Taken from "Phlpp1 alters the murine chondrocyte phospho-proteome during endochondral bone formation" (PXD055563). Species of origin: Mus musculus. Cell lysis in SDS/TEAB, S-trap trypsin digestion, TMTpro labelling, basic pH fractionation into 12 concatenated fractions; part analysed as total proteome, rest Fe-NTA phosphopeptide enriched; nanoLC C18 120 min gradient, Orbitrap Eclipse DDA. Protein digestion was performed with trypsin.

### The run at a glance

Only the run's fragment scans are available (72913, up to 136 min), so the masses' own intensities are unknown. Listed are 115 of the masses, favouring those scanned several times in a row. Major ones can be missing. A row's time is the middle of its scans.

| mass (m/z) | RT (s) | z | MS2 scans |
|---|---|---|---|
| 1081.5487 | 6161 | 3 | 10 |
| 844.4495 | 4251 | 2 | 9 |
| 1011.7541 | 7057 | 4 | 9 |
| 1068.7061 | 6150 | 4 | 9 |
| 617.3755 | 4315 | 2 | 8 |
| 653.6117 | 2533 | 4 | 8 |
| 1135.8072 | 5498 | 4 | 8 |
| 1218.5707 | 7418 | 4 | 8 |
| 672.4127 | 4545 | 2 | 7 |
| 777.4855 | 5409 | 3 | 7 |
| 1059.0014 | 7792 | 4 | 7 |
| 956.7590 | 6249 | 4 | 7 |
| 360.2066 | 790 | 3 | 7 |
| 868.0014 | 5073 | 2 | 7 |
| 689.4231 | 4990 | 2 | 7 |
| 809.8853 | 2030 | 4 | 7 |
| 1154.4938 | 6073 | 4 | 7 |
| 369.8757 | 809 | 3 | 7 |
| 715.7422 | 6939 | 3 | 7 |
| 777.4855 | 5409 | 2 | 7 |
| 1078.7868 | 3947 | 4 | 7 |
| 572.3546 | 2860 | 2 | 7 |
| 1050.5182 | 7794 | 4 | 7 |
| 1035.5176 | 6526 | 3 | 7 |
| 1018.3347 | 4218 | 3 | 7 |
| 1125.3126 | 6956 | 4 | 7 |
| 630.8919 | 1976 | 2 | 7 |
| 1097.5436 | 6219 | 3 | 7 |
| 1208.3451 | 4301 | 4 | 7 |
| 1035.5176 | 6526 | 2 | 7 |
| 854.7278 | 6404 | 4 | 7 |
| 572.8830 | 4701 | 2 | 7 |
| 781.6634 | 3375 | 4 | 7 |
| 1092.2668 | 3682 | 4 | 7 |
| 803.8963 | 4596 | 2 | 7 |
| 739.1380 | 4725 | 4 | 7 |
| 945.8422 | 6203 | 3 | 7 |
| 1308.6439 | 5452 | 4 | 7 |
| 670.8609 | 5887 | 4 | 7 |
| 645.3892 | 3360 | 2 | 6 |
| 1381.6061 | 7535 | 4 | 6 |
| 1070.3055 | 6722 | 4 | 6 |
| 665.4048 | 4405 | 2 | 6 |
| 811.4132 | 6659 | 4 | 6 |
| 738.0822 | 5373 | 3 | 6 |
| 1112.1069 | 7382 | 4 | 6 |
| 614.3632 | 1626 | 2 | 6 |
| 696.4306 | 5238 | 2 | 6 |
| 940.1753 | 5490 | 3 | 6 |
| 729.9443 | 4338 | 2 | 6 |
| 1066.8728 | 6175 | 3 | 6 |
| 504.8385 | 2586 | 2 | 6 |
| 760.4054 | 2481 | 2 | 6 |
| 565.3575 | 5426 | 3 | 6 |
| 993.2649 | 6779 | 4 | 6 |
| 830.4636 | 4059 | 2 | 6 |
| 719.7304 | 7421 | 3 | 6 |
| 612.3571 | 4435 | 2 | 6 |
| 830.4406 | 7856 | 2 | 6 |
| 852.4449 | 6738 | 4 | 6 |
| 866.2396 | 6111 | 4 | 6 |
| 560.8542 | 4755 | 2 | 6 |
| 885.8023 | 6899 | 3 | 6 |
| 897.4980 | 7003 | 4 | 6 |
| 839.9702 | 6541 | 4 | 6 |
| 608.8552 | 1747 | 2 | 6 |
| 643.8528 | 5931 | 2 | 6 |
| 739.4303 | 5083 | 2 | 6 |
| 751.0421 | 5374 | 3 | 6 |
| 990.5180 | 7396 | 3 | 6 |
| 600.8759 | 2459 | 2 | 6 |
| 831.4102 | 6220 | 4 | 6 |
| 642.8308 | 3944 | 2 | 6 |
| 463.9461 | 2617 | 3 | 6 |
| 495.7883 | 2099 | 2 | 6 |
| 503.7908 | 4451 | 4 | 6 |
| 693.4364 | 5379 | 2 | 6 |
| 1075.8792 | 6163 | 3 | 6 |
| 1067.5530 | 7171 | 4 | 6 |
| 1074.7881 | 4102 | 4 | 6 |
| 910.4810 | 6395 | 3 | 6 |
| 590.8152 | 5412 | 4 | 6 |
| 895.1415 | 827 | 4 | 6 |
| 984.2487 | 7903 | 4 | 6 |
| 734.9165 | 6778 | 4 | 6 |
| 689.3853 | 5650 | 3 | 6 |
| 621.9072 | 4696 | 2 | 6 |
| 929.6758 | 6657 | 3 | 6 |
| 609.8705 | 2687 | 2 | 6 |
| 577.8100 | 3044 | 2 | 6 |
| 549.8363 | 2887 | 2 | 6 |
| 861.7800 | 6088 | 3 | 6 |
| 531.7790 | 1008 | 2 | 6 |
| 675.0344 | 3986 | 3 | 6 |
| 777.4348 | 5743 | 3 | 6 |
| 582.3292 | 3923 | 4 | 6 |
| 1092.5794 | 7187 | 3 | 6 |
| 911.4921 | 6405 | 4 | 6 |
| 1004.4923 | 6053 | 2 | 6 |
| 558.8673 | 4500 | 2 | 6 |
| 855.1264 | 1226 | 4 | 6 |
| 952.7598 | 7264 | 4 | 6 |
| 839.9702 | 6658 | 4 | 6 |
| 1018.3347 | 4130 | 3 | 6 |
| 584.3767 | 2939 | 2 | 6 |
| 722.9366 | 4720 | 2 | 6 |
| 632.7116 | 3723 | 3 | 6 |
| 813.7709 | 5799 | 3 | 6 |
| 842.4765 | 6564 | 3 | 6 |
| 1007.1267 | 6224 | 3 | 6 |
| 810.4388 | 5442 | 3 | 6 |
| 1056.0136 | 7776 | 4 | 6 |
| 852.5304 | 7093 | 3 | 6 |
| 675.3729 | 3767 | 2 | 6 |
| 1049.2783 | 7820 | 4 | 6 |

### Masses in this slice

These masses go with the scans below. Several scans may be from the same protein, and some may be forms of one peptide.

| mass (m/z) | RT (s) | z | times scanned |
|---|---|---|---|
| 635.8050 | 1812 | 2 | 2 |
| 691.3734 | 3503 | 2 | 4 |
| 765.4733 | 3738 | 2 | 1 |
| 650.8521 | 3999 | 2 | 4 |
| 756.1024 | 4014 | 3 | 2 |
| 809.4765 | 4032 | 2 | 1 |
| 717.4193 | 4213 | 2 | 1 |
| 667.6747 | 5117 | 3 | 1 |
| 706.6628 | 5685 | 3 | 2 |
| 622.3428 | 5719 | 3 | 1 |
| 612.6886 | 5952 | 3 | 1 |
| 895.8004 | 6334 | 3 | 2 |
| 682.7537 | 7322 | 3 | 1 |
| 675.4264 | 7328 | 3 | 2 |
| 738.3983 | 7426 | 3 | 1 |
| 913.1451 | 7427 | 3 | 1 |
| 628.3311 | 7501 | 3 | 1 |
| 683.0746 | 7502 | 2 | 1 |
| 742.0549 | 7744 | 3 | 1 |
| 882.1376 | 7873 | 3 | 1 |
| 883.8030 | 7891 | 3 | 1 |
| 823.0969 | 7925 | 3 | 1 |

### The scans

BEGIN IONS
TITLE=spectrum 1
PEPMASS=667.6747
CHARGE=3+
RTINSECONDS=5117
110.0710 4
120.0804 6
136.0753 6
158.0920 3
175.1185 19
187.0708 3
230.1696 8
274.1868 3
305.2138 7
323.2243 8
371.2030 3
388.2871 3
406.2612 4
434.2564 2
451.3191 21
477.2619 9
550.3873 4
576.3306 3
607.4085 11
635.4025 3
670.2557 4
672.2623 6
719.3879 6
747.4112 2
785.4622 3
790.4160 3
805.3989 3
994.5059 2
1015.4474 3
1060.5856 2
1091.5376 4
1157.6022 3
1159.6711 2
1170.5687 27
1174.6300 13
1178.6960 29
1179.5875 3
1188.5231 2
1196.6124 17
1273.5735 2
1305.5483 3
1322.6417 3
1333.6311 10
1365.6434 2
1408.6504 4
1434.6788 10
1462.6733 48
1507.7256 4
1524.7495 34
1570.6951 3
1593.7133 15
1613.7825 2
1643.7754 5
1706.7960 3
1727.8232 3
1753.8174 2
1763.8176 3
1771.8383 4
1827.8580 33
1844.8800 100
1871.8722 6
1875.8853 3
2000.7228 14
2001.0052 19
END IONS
Interpreted peaks:
120.0804,F immonium
158.0920,y1-NH3
175.1185,y1
274.1868,y2
305.2138,intact tag
371.2030,y3-NH3
477.2619,b2
576.3306,b3
785.4622,y7
1060.5856,y9
1157.6022,y10-NH3
1174.6300,y10
1273.5735,b9
1408.6504,y12-NH3
1507.7256,y13-NH3
1524.7495,y13
1613.7825,b12
1727.8232,b13
2001.0052,precursor
Likeliest peptide: [+304.2071]-GDVNDNFQGVLQNVR and a sodium ion in place of a proton (+21.982 Da), position not fixed by the fragments
ID confidence: highly likely

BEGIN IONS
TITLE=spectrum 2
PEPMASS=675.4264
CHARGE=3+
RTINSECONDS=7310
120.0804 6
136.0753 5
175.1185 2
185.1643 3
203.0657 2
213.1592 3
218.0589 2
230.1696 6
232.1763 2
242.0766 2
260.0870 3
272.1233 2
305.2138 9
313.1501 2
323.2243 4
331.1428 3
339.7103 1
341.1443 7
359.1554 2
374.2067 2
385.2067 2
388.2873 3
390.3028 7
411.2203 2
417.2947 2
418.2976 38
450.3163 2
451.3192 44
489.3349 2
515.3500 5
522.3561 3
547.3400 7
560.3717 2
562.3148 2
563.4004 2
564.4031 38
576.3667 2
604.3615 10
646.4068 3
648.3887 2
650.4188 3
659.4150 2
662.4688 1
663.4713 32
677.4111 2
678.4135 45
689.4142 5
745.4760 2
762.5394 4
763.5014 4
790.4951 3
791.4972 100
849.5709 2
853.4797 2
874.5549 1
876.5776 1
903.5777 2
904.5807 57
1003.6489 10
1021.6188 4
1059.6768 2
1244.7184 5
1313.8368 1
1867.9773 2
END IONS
Interpreted peaks:
136.0753,Y immonium
185.1643,internal LV-CO
203.0657,internal DS
213.1592,internal LV
242.0766,internal GDS-H2O
260.0870,internal GDS
272.1233,internal VGD
305.2138,intact tag
359.1554,internal VGDS
374.2067,internal PYL
385.2067,internal LVGD
390.3028,a1
418.2976,b1
451.3192,y1
515.3500,b2
564.4031,y2
650.4188,a3
663.4713,y3
678.4135,b3
762.5394,y4
763.5014,a4
791.4972,b4
849.5709,y5
904.5807,b5
1003.6489,b6
1021.6188,y7
1244.7184,b9-H2O
Likeliest peptide: [+304.2071]-LPYLLVGDSVVLK[+304.2071]
ID confidence: almost certain

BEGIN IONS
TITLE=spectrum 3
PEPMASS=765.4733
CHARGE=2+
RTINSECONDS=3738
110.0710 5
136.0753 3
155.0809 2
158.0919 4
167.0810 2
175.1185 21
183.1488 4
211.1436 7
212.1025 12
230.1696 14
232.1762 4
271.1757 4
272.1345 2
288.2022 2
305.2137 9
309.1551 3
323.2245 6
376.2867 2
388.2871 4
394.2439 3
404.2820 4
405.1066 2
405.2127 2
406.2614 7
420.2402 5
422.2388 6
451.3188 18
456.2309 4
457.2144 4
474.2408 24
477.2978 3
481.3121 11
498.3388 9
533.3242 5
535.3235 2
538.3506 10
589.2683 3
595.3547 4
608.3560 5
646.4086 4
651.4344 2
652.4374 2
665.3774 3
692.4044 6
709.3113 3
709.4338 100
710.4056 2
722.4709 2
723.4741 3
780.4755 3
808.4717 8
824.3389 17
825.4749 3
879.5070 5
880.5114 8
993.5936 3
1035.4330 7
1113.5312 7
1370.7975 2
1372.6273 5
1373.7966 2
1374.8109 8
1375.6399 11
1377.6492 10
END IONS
Interpreted peaks:
305.2137,intact tag
406.2614,b1
451.3188,y1
538.3506,y2
608.3560,b3
651.4344,y3
722.4709,y4
780.4755,a5
808.4717,b5
879.5070,b6
Likeliest peptide: [+304.2071]-TTTTVAISK[+304.2071]
ID confidence: highly likely

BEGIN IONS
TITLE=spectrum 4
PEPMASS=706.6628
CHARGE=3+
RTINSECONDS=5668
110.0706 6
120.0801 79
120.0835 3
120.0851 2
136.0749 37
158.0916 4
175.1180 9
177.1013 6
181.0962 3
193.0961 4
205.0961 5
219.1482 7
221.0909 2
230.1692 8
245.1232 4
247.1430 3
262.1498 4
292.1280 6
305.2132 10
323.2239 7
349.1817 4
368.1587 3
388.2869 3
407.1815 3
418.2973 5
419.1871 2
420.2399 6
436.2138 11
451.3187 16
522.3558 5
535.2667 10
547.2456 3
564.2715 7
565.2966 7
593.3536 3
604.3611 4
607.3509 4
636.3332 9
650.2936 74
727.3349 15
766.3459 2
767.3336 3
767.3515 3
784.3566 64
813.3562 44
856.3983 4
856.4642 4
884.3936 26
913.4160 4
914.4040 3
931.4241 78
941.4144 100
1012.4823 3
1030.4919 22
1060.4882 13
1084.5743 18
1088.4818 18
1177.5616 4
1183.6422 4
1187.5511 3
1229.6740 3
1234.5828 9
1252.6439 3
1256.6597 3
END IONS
Interpreted peaks:
120.0801,F immonium
136.0749,Y immonium
158.0916,y1-NH3
175.1180,y1
177.1013,internal GF-CO
193.0961,internal GY-CO
205.0961,internal GF
219.1482,internal FV-CO
221.0909,internal GY
245.1232,y2-NH3
247.1430,internal FV
262.1498,y2
292.1280,internal YQ
305.2132,intact tag
349.1817,y3
368.1587,internal FGY
419.1871,y4-NH3
420.2399,b1
436.2138,y4
535.2667,b2
547.2456,y5-NH3
564.2715,y5
650.2936,b3
727.3349,y6
766.3459,y7-H2O
767.3336,y7-NH3
784.3566,y7
813.3562,b4
856.3983,a5
884.3936,b5
913.4160,y8-H2O
914.4040,y8-NH3
931.4241,y8
941.4144,b6
1012.4823,y9-H2O
1030.4919,y9
1060.4882,a7
1088.4818,b7
1177.5616,y10
1187.5511,b8
1234.5828,y11
Likeliest peptide: [+304.2071]-DDDYAGFVFGYQSSSR
ID confidence: almost certain

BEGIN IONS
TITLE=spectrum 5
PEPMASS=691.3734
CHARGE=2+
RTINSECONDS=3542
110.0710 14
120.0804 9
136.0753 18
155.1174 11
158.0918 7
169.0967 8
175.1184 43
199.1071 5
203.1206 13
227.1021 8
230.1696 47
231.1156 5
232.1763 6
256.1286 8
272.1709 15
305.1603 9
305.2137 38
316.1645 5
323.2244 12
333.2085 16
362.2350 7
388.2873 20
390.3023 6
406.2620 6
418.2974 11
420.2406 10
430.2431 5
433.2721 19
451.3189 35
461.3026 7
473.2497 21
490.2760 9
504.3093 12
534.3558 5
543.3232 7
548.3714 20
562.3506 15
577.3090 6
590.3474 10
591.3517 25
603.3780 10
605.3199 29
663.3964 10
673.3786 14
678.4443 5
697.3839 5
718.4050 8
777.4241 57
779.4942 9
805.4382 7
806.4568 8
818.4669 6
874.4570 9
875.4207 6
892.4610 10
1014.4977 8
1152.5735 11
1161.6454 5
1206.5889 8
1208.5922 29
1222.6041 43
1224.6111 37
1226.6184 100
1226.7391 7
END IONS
Interpreted peaks:
120.0804,F immonium
158.0918,y1-NH3
175.1184,y1
256.1286,internal SPA
305.1603,y2-NH3
305.2137,intact tag
316.1645,internal PAF
362.2350,b1
473.2497,y4-NH3
490.2760,y4
577.3090,y5
605.3199,b3
718.4050,b4
777.4241,y7
805.4382,b5
874.4570,b6-H2O
875.4207,y8-NH3
892.4610,b6
Likeliest peptide: [+304.2071]-GQDLSSPAFR
ID confidence: almost certain

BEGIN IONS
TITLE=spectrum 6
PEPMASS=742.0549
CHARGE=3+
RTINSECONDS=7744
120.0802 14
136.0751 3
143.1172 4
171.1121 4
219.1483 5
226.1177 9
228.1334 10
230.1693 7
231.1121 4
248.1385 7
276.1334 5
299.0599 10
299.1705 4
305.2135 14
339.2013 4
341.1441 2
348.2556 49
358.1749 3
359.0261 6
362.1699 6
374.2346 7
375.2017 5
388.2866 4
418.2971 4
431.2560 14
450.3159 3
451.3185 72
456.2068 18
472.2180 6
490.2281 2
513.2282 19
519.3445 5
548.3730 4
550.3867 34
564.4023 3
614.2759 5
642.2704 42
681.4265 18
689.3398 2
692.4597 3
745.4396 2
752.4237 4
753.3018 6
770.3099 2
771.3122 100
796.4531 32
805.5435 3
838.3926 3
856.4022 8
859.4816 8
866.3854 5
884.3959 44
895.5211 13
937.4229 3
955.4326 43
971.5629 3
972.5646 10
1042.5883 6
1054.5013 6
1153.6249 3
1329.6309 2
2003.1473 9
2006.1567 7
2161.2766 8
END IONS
Interpreted peaks:
120.0802,F immonium
143.1172,internal AV-CO
171.1121,internal AV
228.1334,internal VQ
248.1385,internal QF-CO
276.1334,internal QF
299.1705,internal AVQ
305.2135,intact tag
362.1699,internal FVD
375.2017,internal VQF
451.3185,y1
456.2068,b1
490.2281,internal QFVD
513.2282,b2
550.3867,y2
614.2759,a3
642.2704,b3
681.4265,y3
753.3018,b4-H2O
771.3122,b4
796.4531,y4
856.4022,a5
866.3854,b5-H2O
884.3959,b5
895.5211,y5
937.4229,b6-H2O
955.4326,b6
1042.5883,y6
1054.5013,b7
1153.6249,y7-NH3
1329.6309,b9
Likeliest peptide: [+304.2071]-C[+47.9847]GEEIAVQFVDMVK[+304.2071]
ID confidence: highly likely

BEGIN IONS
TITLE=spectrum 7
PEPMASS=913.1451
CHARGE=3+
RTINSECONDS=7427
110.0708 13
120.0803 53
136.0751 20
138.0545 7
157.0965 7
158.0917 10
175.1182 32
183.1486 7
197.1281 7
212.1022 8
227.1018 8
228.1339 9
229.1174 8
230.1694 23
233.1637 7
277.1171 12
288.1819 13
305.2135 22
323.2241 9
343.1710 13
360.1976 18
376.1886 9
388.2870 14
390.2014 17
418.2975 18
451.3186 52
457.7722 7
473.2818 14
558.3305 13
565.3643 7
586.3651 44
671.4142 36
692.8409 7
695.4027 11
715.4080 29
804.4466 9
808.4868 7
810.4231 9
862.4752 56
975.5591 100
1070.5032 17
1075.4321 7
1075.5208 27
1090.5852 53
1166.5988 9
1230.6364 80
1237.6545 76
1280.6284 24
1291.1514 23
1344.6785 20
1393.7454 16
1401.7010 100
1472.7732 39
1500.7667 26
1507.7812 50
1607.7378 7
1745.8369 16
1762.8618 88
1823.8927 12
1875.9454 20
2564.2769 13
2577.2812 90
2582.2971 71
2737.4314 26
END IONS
Interpreted peaks:
120.0803,F immonium
157.0965,internal GV
158.0917,y1-NH3
175.1182,y1
227.1018,internal PE
228.1339,internal IGG
229.1174,internal DI
277.1171,internal FE
288.1819,b2(2+)
305.2135,intact tag
343.1710,y4-NH3
360.1976,y4
376.1886,internal FDI
390.2014,internal IFE
457.7722,b5(2+)
473.2818,y5
558.3305,b2-NH3
586.3651,y6
671.4142,b3-NH3
692.8409,b11-NH3(2+)
715.4080,y7
862.4752,y8
975.5591,y9
1090.5852,y10
1230.6364,b9
1237.6545,y11
1344.6785,b10
1393.7454,y13
1401.7010,b11
1472.7732,a12
1500.7667,b12
1507.7812,y14
1745.8369,b14-NH3
1762.8618,b14
1823.8927,y18
1875.9454,b15
2737.4314,precursor
Likeliest peptide: [+304.2071]-NRIPESGGDNGVFDIFELIGGAR
ID confidence: almost certain

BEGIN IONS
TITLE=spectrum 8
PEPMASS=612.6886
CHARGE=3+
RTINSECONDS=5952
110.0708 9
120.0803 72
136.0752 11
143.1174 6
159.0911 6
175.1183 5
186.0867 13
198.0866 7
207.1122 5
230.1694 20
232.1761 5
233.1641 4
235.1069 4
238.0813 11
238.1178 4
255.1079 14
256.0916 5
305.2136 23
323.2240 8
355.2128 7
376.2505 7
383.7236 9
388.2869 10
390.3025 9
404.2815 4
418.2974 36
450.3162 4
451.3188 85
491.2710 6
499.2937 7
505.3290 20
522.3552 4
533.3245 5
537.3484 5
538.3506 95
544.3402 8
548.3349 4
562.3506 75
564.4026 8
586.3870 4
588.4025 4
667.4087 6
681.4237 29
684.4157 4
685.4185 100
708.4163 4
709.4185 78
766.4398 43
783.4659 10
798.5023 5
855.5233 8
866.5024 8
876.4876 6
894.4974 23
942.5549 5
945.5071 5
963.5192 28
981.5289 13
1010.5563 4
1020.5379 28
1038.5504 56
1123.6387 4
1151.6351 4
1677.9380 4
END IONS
Interpreted peaks:
120.0803,F immonium
186.0867,internal GQ
207.1122,internal FS-CO
235.1069,internal FS
305.2136,intact tag
390.3025,a1
418.2974,b1
451.3188,y1
505.3290,b2
538.3506,y2
544.3402,b3-H2O
562.3506,b3
667.4087,y3-H2O
681.4237,a4
685.4185,y3
709.4185,b4
766.4398,b5
798.5023,y4
855.5233,y5
866.5024,a6
876.4876,b6-H2O
894.4974,b6
942.5549,y6
963.5192,b7-H2O
981.5289,b7
1010.5563,a8
1020.5379,b8-H2O
1038.5504,b8
1123.6387,a9
1151.6351,b9
Likeliest peptide: [+304.2071]-LSGFGQSGIFSK[+304.2071]
ID confidence: almost certain

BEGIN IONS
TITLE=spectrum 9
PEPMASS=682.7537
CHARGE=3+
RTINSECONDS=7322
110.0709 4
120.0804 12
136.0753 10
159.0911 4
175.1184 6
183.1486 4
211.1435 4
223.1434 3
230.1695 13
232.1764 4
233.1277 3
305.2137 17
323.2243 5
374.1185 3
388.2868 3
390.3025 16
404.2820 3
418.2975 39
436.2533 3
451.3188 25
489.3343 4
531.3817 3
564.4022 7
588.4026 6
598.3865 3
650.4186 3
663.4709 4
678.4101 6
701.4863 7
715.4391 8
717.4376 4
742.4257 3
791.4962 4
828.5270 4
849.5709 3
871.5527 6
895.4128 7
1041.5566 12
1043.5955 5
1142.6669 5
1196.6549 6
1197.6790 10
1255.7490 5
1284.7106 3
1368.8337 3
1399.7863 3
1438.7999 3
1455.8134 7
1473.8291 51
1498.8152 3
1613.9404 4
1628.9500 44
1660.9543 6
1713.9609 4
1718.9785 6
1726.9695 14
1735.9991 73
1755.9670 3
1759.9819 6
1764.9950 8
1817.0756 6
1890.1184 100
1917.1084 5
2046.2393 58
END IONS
Relative to scan 2, this peptide measures about 21.98 Da heavier. Shared peaks include that scan's b1, b3, b4, y1, y2, y3 and y5. Shifted by that mass: that scan's y7 to 1043.5955.
Interpreted peaks:
136.0753,Y immonium
305.2137,intact tag
390.3025,a1
418.2975,b1
451.3188,y1
564.4022,y2
650.4186,a3
663.4709,y3
678.4101,b3
791.4962,b4
849.5709,y5
1043.5955,y7
1142.6669,y8
1197.6790,b8
1255.7490,y9
1284.7106,b9
1368.8337,y10
1628.9500,y12
2046.2393,precursor
Likeliest peptide: [+304.2071]-LPYLLVGDSVVLK[+304.2071] plus a sodium ion in place of a proton (+21.982 Da), site not determined
ID confidence: highly likely

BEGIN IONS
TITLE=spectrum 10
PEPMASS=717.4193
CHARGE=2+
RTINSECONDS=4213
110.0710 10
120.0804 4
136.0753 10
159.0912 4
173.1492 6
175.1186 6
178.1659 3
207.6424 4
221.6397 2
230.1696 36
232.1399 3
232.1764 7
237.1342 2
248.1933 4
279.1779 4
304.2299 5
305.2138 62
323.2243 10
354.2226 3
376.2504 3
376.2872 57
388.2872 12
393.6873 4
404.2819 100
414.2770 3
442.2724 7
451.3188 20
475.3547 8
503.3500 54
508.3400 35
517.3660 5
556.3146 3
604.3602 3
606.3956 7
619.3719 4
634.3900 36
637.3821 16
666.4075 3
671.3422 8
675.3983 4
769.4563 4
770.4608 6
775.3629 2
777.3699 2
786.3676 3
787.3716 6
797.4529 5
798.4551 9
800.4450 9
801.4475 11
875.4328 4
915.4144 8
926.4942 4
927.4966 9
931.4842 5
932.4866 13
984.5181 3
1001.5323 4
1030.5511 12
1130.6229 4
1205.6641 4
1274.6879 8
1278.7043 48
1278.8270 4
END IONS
Interpreted peaks:
136.0753,Y immonium
305.2138,intact tag
376.2872,a1
404.2819,b1
451.3188,y1
475.3547,a2
503.3500,b2
508.3400,y2
606.3956,a3
619.3719,y3-H2O
634.3900,b3
637.3821,y3
769.4563,a4
797.4529,b4
800.4450,y4
926.4942,b5
931.4842,y5
1030.5511,y6
Likeliest peptide: [+304.2071]-VVMYEGK[+304.2071]
ID confidence: almost certain

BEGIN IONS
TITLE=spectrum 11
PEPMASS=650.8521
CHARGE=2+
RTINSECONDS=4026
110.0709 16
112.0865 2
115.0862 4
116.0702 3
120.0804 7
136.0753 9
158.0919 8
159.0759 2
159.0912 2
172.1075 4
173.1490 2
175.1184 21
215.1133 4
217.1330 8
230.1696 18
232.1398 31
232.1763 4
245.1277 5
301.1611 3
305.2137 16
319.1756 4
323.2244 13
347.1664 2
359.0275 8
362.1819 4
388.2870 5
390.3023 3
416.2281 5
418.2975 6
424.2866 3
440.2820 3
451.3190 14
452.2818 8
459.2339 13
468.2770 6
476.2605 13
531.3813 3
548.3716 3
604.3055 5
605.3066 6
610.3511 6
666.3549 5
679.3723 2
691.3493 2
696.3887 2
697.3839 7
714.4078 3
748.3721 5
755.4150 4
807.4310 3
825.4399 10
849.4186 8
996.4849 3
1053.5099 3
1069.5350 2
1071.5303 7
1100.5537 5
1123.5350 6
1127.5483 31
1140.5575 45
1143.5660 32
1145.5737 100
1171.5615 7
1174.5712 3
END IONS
Interpreted peaks:
112.0865,R-NH3 immonium
120.0804,F immonium
158.0919,y1-NH3
175.1184,y1
215.1133,y2-NH3
232.1398,y2
305.2137,intact tag
362.1819,y3-NH3
424.2866,a1
452.2818,b1
459.2339,y4-NH3
476.2605,y4
610.3511,b3
679.3723,b4-H2O
691.3493,y6
697.3839,b4
748.3721,y7
807.4310,b5-H2O
825.4399,b5
849.4186,y8
Likeliest peptide: [+304.2071]-FTGSQPFGR
ID confidence: almost certain

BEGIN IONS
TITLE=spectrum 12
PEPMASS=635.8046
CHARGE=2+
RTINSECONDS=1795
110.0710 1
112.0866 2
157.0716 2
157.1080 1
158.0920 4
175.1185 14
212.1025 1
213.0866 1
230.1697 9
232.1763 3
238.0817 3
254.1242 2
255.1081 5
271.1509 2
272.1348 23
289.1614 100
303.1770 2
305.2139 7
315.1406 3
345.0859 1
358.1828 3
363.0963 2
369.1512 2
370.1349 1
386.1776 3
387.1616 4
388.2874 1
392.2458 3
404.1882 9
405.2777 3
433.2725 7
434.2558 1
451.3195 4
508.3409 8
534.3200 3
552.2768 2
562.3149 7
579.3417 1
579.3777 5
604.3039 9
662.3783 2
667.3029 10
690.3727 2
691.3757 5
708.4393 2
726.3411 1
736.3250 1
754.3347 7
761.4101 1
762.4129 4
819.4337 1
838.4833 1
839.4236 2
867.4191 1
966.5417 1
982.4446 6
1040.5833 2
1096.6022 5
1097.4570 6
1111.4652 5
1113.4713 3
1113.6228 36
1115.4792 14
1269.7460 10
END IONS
Interpreted peaks:
112.0866,R-NH3 immonium
157.1080,y1-H2O
158.0920,y1-NH3
175.1185,y1
271.1509,y2-H2O
272.1348,y2-NH3
289.1614,y2
305.2139,intact tag
345.0859,internal C[+57.0215]DS-H2O
363.0963,internal C[+57.0215]DS
386.1776,y3-H2O
387.1616,y3-NH3
392.2458,b1
404.1882,y3
552.2768,b2
604.3039,y5
667.3029,b3
726.3411,a4
736.3250,b4-H2O
754.3347,b4
839.4236,a5
867.4191,b5
982.4446,b6
Likeliest peptide: [+304.2071]-SC[+57.0215]DSLN[+0.9840]NR
ID confidence: almost certain

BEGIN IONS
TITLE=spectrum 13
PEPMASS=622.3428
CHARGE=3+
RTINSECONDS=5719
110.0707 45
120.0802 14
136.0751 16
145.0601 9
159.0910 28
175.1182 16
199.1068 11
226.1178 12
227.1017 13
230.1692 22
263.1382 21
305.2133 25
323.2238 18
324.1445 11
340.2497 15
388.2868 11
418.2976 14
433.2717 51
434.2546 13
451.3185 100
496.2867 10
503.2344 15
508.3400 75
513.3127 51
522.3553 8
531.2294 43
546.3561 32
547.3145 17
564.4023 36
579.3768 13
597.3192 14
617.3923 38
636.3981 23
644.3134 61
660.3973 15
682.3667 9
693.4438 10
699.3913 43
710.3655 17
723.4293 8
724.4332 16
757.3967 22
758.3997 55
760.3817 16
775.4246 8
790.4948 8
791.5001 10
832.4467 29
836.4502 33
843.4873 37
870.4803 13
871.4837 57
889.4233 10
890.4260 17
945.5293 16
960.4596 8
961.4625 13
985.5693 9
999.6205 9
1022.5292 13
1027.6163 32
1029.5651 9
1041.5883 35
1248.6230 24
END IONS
Interpreted peaks:
110.0707,H immonium
159.0910,W immonium
175.1182,y1
305.2133,intact tag
433.2717,b1
496.2867,y4-NH3
513.3127,y4
546.3561,b2
617.3923,b3
682.3667,y5-NH3
699.3913,y5
836.4502,y6
843.4873,b5
1022.5292,y7
1029.5651,b6
1248.6230,y9
Likeliest peptide: [+304.2071]-QIAPEWHWPQLR
ID confidence: almost certain
Further peaks fit a co-eluting peptide: [+304.2071]-EYYEALPELK[+304.2071] (3+), giving y1 451.3185, y2 564.4023, b2 597.3192, y3 693.4438, b3 760.3817, y4 790.4948, b4 889.4233, b5 960.4596

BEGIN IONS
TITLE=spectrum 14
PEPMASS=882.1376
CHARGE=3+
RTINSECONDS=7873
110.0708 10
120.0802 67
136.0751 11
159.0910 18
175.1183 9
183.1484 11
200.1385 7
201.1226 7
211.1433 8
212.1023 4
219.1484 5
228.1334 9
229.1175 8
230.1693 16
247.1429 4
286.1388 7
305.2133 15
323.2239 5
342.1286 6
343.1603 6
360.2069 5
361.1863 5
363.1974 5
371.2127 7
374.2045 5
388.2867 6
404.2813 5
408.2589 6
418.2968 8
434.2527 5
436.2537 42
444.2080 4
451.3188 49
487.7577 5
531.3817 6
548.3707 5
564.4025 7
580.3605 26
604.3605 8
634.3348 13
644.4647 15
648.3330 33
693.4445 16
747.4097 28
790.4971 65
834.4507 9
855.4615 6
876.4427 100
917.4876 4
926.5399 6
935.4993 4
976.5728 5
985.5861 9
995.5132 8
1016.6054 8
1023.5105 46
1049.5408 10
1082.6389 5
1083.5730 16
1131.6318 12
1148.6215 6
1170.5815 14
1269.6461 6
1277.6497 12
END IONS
Interpreted peaks:
120.0802,F immonium
159.0910,W immonium
183.1484,internal PL-CO
200.1385,internal NL-CO
201.1226,internal VE-CO
211.1433,internal PL
219.1484,internal FV-CO
228.1334,internal NL
229.1175,internal VE
247.1429,internal FV
286.1388,internal LGD
305.2133,intact tag
361.1863,internal FVN
408.2589,a1
436.2537,b1
451.3188,y1
580.3605,y2
648.3330,b3
693.4445,y3
790.4971,y4
876.4427,b5
976.5728,y5
995.5132,a6
1023.5105,b6
1148.6215,y7
1170.5815,b7
1269.6461,b8
Likeliest peptide: [+304.2071]-MPDVEFFVNLGDWPLEK[+304.2071]
ID confidence: almost certain

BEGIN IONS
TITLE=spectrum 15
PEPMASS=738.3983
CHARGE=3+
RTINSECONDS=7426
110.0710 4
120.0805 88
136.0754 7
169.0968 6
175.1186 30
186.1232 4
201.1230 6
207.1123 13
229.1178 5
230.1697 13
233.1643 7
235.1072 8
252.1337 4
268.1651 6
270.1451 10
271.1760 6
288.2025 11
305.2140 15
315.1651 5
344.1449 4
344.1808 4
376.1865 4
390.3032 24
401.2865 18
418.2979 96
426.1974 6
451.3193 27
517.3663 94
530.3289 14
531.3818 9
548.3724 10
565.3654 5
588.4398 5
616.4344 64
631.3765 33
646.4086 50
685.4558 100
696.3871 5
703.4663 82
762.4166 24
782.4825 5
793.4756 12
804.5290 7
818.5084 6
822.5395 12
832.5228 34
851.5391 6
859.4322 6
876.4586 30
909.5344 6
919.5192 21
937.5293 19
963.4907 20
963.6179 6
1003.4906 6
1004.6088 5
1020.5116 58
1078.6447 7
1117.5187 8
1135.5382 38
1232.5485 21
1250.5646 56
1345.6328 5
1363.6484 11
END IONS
Interpreted peaks:
120.0805,F immonium
175.1186,y1
201.1230,internal LD-CO
207.1123,internal SF-CO
229.1178,internal LD
235.1072,internal SF
271.1760,y2-NH3
288.2025,y2
305.2140,intact tag
344.1449,internal LDD
344.1808,internal TEL
376.1865,internal FLD
390.3032,a1
401.2865,y3
418.2979,b1
517.3663,b2
530.3289,y4
588.4398,a3
616.4344,b3
631.3765,y5
685.4558,b4-H2O
703.4663,b4
762.4166,y6
832.5228,b5-H2O
859.4322,y7-NH3
876.4586,y7
963.4907,y8
963.6179,b6
1003.4906,y9-NH3
1020.5116,y9
1078.6447,b7
1117.5187,y10-H2O
1135.5382,y10
1232.5485,y11-H2O
1250.5646,y11
1345.6328,y12-H2O
1363.6484,y12
Likeliest peptide: [+304.2071]-IVVSFLDDGSNMTELIR
ID confidence: almost certain

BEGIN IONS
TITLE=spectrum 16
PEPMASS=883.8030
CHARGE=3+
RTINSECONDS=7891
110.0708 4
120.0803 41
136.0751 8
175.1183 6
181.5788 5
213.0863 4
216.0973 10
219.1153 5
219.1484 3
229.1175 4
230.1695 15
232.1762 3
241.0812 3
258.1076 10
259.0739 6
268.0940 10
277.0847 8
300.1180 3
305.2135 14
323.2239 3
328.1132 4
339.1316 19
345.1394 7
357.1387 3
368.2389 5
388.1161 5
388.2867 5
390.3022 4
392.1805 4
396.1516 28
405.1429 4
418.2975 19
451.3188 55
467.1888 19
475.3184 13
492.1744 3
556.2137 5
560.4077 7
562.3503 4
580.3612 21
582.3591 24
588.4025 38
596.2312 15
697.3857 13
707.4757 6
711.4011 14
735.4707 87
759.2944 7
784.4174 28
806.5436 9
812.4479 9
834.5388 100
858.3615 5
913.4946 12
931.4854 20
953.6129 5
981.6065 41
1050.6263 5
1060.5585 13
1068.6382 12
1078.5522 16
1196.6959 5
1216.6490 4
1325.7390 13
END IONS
Interpreted peaks:
120.0803,F immonium
216.0973,internal SQ
258.1076,internal QE
259.0739,internal EM[+15.9949]-H2O
277.0847,internal EM[+15.9949]
305.2135,intact tag
345.1394,internal SQE
390.3022,a1
405.1429,internal QEM[+15.9949]
418.2975,b1
451.3188,y1
475.3184,b2
492.1744,internal SQEM[+15.9949]
560.4077,a3
582.3591,y2
588.4025,b3
697.3857,y3
707.4757,a4
735.4707,b4
784.4174,y4
806.5436,a5
834.5388,b5
931.4854,y5
953.6129,a6
981.6065,b6
1050.6263,b7-H2O
1068.6382,b7
1078.5522,y6
1196.6959,b8
1325.7390,b9
Likeliest peptide: [+304.2071]-LGLFVFSQEM[+15.9949]VFFSDMK[+304.2071]
ID confidence: almost certain

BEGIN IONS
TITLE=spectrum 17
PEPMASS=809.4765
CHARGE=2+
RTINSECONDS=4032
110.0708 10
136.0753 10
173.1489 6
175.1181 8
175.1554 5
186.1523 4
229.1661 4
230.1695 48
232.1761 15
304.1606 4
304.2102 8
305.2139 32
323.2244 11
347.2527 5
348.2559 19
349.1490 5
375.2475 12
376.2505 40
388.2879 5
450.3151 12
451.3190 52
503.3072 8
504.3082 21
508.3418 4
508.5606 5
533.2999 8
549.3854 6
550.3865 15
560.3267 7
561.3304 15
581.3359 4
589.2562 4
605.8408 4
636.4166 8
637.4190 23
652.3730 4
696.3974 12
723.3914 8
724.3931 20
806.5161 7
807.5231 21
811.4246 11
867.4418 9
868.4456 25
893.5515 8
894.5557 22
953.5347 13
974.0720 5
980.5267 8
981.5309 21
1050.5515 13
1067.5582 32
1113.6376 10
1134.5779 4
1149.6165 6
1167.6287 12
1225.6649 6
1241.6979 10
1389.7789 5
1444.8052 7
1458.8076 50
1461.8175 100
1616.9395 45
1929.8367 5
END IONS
Interpreted peaks:
136.0753,Y immonium
305.2139,intact tag
348.2559,a1
349.1490,internal QGY
376.2505,b1
451.3190,y1
504.3082,b2
550.3865,y2
561.3304,b3
637.4190,y3
696.3974,a4
724.3931,b4
807.5231,y5
811.4246,b5
868.4456,b6
894.5557,y6
953.5347,a7
981.5309,b7
1050.5515,b8-H2O
1149.6165,b9-H2O
1167.6287,b9
1225.6649,y9-NH3
Likeliest peptide: [+304.2071]-AQGYSGLSVK[+304.2071]
ID confidence: almost certain

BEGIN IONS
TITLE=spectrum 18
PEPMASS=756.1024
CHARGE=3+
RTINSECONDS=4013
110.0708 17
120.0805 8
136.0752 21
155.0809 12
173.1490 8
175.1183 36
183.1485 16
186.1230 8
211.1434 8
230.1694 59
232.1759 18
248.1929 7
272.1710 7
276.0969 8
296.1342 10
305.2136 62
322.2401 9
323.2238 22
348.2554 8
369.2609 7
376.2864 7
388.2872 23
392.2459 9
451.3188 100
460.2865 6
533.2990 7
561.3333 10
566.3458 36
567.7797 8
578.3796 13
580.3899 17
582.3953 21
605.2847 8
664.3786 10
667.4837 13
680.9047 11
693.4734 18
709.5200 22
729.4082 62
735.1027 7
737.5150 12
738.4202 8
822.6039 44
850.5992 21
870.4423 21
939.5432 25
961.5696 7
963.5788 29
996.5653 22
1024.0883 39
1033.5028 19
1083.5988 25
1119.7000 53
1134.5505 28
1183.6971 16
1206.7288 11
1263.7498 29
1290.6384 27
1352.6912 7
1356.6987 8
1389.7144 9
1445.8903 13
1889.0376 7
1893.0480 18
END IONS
Interpreted peaks:
136.0752,Y immonium
305.2136,intact tag
369.2609,b1(2+)
451.3188,y1
533.2990,y7-H2O(2+)
566.3458,y2
664.3786,b7(2+)
709.5200,a1
729.4082,y3
737.5150,b1
822.6039,a2
850.5992,b2
939.5432,y5
996.5653,y6
1083.5988,y7
1119.7000,b5-CH4SO
1183.6971,b5
1206.7288,b6-CH4SO
1263.7498,b7-CH4SO
1352.6912,y10-CH4SO
Likeliest peptide: [+304.2071]-K[+304.2071]IM[+15.9949]ADSGPIYDK[+304.2071]
ID confidence: almost certain

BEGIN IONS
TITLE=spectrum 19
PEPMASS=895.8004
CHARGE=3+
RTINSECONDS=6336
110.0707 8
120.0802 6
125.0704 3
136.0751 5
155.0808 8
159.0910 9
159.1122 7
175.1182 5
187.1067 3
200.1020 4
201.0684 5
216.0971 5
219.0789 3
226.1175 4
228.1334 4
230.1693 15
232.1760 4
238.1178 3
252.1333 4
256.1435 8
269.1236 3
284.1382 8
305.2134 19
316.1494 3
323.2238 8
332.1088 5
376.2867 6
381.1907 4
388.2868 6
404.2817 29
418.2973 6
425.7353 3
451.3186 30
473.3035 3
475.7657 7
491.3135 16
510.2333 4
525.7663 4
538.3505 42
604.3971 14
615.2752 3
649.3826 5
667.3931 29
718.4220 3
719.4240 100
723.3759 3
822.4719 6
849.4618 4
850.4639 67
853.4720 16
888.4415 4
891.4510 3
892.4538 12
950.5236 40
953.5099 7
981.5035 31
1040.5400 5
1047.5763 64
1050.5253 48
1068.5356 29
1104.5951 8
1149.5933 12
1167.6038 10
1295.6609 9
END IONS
Interpreted peaks:
155.0808,internal GP
159.0910,W immonium
159.1122,internal SV-CO
187.1067,internal SV
200.1020,internal QA
201.0684,internal MS-H2O
216.0971,internal NT
219.0789,internal MS
228.1334,internal VQ
252.1333,internal GPP
256.1435,internal PW-CO
284.1382,internal PW
305.2134,intact tag
316.1494,internal SLD
376.2867,a1
381.1907,internal PPW
404.2817,b1
451.3186,y1
473.3035,b2-H2O
475.7657,y5(2+)
491.3135,b2
510.2333,internal PPWE
538.3505,y2
604.3971,b3
649.3826,y3-H2O
667.3931,y3
719.4240,b4
822.4719,a5
850.4639,b5
853.4720,y4
950.5236,y5
953.5099,a6
981.5035,b6
1040.5400,a7
1047.5763,y6
1050.5253,b7-H2O
1068.5356,b7
1104.5951,y7
1149.5933,b8-H2O
1167.6038,b8
1295.6609,b9
Likeliest peptide: [+304.2071]-VSLDMMSVQANTGPPWESK[+304.2071]
ID confidence: almost certain

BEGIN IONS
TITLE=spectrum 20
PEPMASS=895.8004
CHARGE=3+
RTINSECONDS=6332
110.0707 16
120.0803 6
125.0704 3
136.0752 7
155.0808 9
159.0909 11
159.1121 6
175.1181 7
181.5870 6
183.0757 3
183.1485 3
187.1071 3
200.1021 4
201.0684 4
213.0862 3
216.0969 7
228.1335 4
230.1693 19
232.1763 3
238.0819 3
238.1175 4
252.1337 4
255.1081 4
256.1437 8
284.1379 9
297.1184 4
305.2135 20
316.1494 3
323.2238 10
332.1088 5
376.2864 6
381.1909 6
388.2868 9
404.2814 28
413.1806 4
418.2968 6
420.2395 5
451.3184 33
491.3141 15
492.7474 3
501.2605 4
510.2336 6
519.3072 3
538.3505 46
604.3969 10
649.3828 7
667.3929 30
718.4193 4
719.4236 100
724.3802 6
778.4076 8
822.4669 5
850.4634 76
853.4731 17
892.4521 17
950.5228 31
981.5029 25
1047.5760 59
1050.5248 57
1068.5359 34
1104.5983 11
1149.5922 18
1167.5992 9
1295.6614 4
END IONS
Same precursor as scan 19 and at about the same time. Shared peaks include that scan's b9, y1, y2, y3, y4, y5, y6 and y7.
Interpreted peaks:
155.0808,internal GP
159.0909,W immonium
159.1121,internal SV-CO
187.1071,internal SV
200.1021,internal QA
216.0969,internal NT
228.1335,internal VQ
252.1337,internal GPP
256.1437,internal PW-CO
284.1379,internal PW
305.2135,intact tag
316.1494,internal SLD
376.2864,a1
381.1909,internal PPW
404.2814,b1
413.1806,internal PWE
451.3184,y1
491.3141,b2
510.2336,internal PPWE
538.3505,y2
604.3969,b3
649.3828,y3-H2O
667.3929,y3
719.4236,b4
822.4669,a5
850.4634,b5
853.4731,y4
950.5228,y5
981.5029,b6
1047.5760,y6
1050.5248,b7-H2O
1068.5359,b7
1104.5983,y7
1149.5922,b8-H2O
1167.5992,b8
1295.6614,b9
Likeliest peptide: [+304.2071]-VSLDMMSVQANTGPPWESK[+304.2071]
ID confidence: almost certain

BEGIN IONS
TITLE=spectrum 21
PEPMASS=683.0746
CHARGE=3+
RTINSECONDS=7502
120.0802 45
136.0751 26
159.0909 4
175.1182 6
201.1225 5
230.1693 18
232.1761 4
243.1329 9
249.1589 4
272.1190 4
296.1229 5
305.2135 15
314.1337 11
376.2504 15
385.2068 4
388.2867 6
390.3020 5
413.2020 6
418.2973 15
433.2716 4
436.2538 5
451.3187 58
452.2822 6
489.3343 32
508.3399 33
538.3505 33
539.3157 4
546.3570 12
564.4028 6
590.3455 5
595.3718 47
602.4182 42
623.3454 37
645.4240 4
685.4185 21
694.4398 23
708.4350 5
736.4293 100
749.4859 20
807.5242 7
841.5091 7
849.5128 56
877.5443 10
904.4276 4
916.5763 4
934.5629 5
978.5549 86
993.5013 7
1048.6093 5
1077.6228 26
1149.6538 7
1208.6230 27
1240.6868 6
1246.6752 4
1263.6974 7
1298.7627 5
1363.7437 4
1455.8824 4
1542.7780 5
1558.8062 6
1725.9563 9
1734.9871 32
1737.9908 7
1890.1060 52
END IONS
Interpreted peaks:
120.0802,F immonium
136.0751,Y immonium
243.1329,internal IE
305.2135,intact tag
451.3187,y1
452.2822,b1
508.3399,y2
595.3718,y3
623.3454,b3
694.4398,y4
708.4350,a4
736.4293,b4
807.5242,y5
849.5128,b5
978.5549,b6
1077.6228,b7
1240.6868,b8
Likeliest peptide: [+304.2071]-FGNLIEVYLVSGK[+304.2071]
ID confidence: almost certain

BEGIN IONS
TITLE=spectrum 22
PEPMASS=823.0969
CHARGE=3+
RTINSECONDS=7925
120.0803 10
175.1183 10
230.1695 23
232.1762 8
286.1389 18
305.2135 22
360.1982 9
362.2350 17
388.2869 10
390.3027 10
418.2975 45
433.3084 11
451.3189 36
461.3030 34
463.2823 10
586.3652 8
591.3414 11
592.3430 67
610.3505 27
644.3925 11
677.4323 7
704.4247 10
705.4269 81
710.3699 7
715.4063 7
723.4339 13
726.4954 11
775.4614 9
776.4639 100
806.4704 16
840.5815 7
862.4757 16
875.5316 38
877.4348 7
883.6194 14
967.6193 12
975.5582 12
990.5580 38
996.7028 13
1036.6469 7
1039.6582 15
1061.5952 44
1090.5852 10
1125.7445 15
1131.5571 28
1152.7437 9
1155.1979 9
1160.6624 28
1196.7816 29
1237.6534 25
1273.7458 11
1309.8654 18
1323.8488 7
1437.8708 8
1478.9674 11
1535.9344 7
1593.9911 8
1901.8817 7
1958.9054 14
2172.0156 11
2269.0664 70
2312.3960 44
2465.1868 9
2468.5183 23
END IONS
Relative to scan 7, this peptide measures about 270.14 Da lighter. Shared peaks include that scan's y1, y4, y6, y7, y8, y9, y10 and y11. Moved by the same mass: that scan's b11 to 1131.5571 (b9 here).
Interpreted peaks:
120.0803,F immonium
175.1183,y1
305.2135,intact tag
360.1982,y4
390.3027,a1
418.2975,b1
586.3652,y6
644.3925,b3
715.4063,y7
862.4757,y8
975.5582,y9
1090.5852,y10
1131.5571,b9
1237.6534,y11
Likeliest peptide: [+304.2071]-IPESGGDNGVFDIFELIGGAR
ID confidence: almost certain

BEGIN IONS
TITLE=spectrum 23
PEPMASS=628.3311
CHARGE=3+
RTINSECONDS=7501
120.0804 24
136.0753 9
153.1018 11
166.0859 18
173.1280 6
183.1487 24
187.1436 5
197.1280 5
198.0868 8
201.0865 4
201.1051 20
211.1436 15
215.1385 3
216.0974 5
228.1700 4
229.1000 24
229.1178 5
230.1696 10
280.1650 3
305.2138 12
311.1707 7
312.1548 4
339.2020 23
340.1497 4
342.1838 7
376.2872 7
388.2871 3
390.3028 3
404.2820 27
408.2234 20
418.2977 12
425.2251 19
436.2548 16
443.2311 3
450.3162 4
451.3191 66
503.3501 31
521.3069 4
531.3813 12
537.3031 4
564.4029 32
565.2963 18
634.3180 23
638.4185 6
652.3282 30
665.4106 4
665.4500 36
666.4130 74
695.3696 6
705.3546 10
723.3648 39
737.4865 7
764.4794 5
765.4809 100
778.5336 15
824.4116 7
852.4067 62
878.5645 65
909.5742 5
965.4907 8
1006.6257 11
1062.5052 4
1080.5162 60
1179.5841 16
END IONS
Interpreted peaks:
120.0804,F immonium
166.0859,y1
305.2138,intact tag
312.1548,internal DVP
339.2020,internal PIQ
436.2548,b1
537.3031,a2
565.2963,b2
634.3180,b3-H2O
652.3282,b3
695.3696,a4
705.3546,b4-H2O
723.3648,b4
824.4116,a5
852.4067,b5
965.4907,b6
1062.5052,b7-H2O
1080.5162,b7
1179.5841,b8
Likeliest peptide: [+304.2071]-MESAELDVPIQSIF
ID confidence: almost certain

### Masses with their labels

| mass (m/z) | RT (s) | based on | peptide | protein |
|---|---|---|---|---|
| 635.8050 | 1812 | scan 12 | [+304.2071]-SC[+57.0215]DSLN[+0.9840]NR | Thbs1 |
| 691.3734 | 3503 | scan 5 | [+304.2071]-GQDLSSPAFR | Thbs1 |
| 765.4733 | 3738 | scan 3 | [+304.2071]-TTTTVAISK[+304.2071] | Mvd |
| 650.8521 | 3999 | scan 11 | [+304.2071]-FTGSQPFGR | Thbs1 |
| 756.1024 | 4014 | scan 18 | [+304.2071]-K[+304.2071]IM[+15.9949]ADSGPIYDK[+304.2071] | Thbs1 |
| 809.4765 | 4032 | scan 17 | [+304.2071]-AQGYSGLSVK[+304.2071] | Thbs1 |
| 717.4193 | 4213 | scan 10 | [+304.2071]-VVMYEGK[+304.2071] | Thbs1 |
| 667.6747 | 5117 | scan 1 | [+304.2071]-GDVNDNFQGVLQNVR, carrying a sodium ion in place of a proton (+21.982 Da) at an undetermined site | Thbs1 |
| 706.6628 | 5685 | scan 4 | [+304.2071]-DDDYAGFVFGYQSSSR | Thbs1 (or a close relative) |
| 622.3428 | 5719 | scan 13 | [+304.2071]-QIAPEWHWPQLR | Mvd |
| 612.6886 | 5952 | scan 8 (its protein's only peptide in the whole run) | [+304.2071]-LSGFGQSGIFSK[+304.2071] | Amacr (rests on one peptide) |
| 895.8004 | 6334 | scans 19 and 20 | [+304.2071]-VSLDMMSVQANTGPPWESK[+304.2071] | Poglut2 |
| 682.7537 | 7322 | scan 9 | [+304.2071]-LPYLLVGDSVVLK[+304.2071] with a sodium ion in place of a proton (+21.982 Da); the site is not settled | Poglut2 |
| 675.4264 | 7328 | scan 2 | [+304.2071]-LPYLLVGDSVVLK[+304.2071] | Poglut2 |
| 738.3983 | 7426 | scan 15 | [+304.2071]-IVVSFLDDGSNMTELIR | Rbm45 |
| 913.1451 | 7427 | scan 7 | [+304.2071]-NRIPESGGDNGVFDIFELIGGAR | Thbs1 |
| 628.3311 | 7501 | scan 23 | [+304.2071]-MESAELDVPIQSIF | Thbs1 |
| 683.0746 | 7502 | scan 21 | [+304.2071]-FGNLIEVYLVSGK[+304.2071] | Rbm45 |
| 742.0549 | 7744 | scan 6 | [+304.2071]-C[+47.9847]GEEIAVQFVDMVK[+304.2071] | Phgdh |
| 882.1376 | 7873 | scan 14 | [+304.2071]-MPDVEFFVNLGDWPLEK[+304.2071] | Poglut2 |
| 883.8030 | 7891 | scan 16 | [+304.2071]-LGLFVFSQEM[+15.9949]VFFSDMK[+304.2071] | Thbs1 |
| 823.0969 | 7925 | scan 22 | [+304.2071]-IPESGGDNGVFDIFELIGGAR | Thbs1 |

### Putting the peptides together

- Scans 1, 4, 5, 7, 10, 11, 12, 16, 17, 18, 22 and 23: 12 peptides of Thrombospondin-1 (Thbs1, P35441). These scans cover residues 19-41, 51-60, 174-187, 202-216, 405-412, 624-632, 1019-1034, 1055-1064, 1123-1141 and 1148-1164 of its 1170 residues. 1 of the peptides could also come from a close relative.
- Scans 2, 9, 14, 19 and 20: 3 peptides of Protein O-glucosyltransferase 2 (Poglut2, Q9JHP7). These scans cover residues 227-243, 283-301 and 377-389 of its 502 residues.
- Scans 3 and 13: 2 peptides of Diphosphomevalonate decarboxylase (Mvd, Q99JF5). These scans cover residues 51-59 and 186-197 of its 401 residues.
- Scans 15 and 21: 2 peptides of RNA-binding protein 45 (Rbm45, Q8BHN5). These scans cover residues 317-333 and 415-427 of its 476 residues.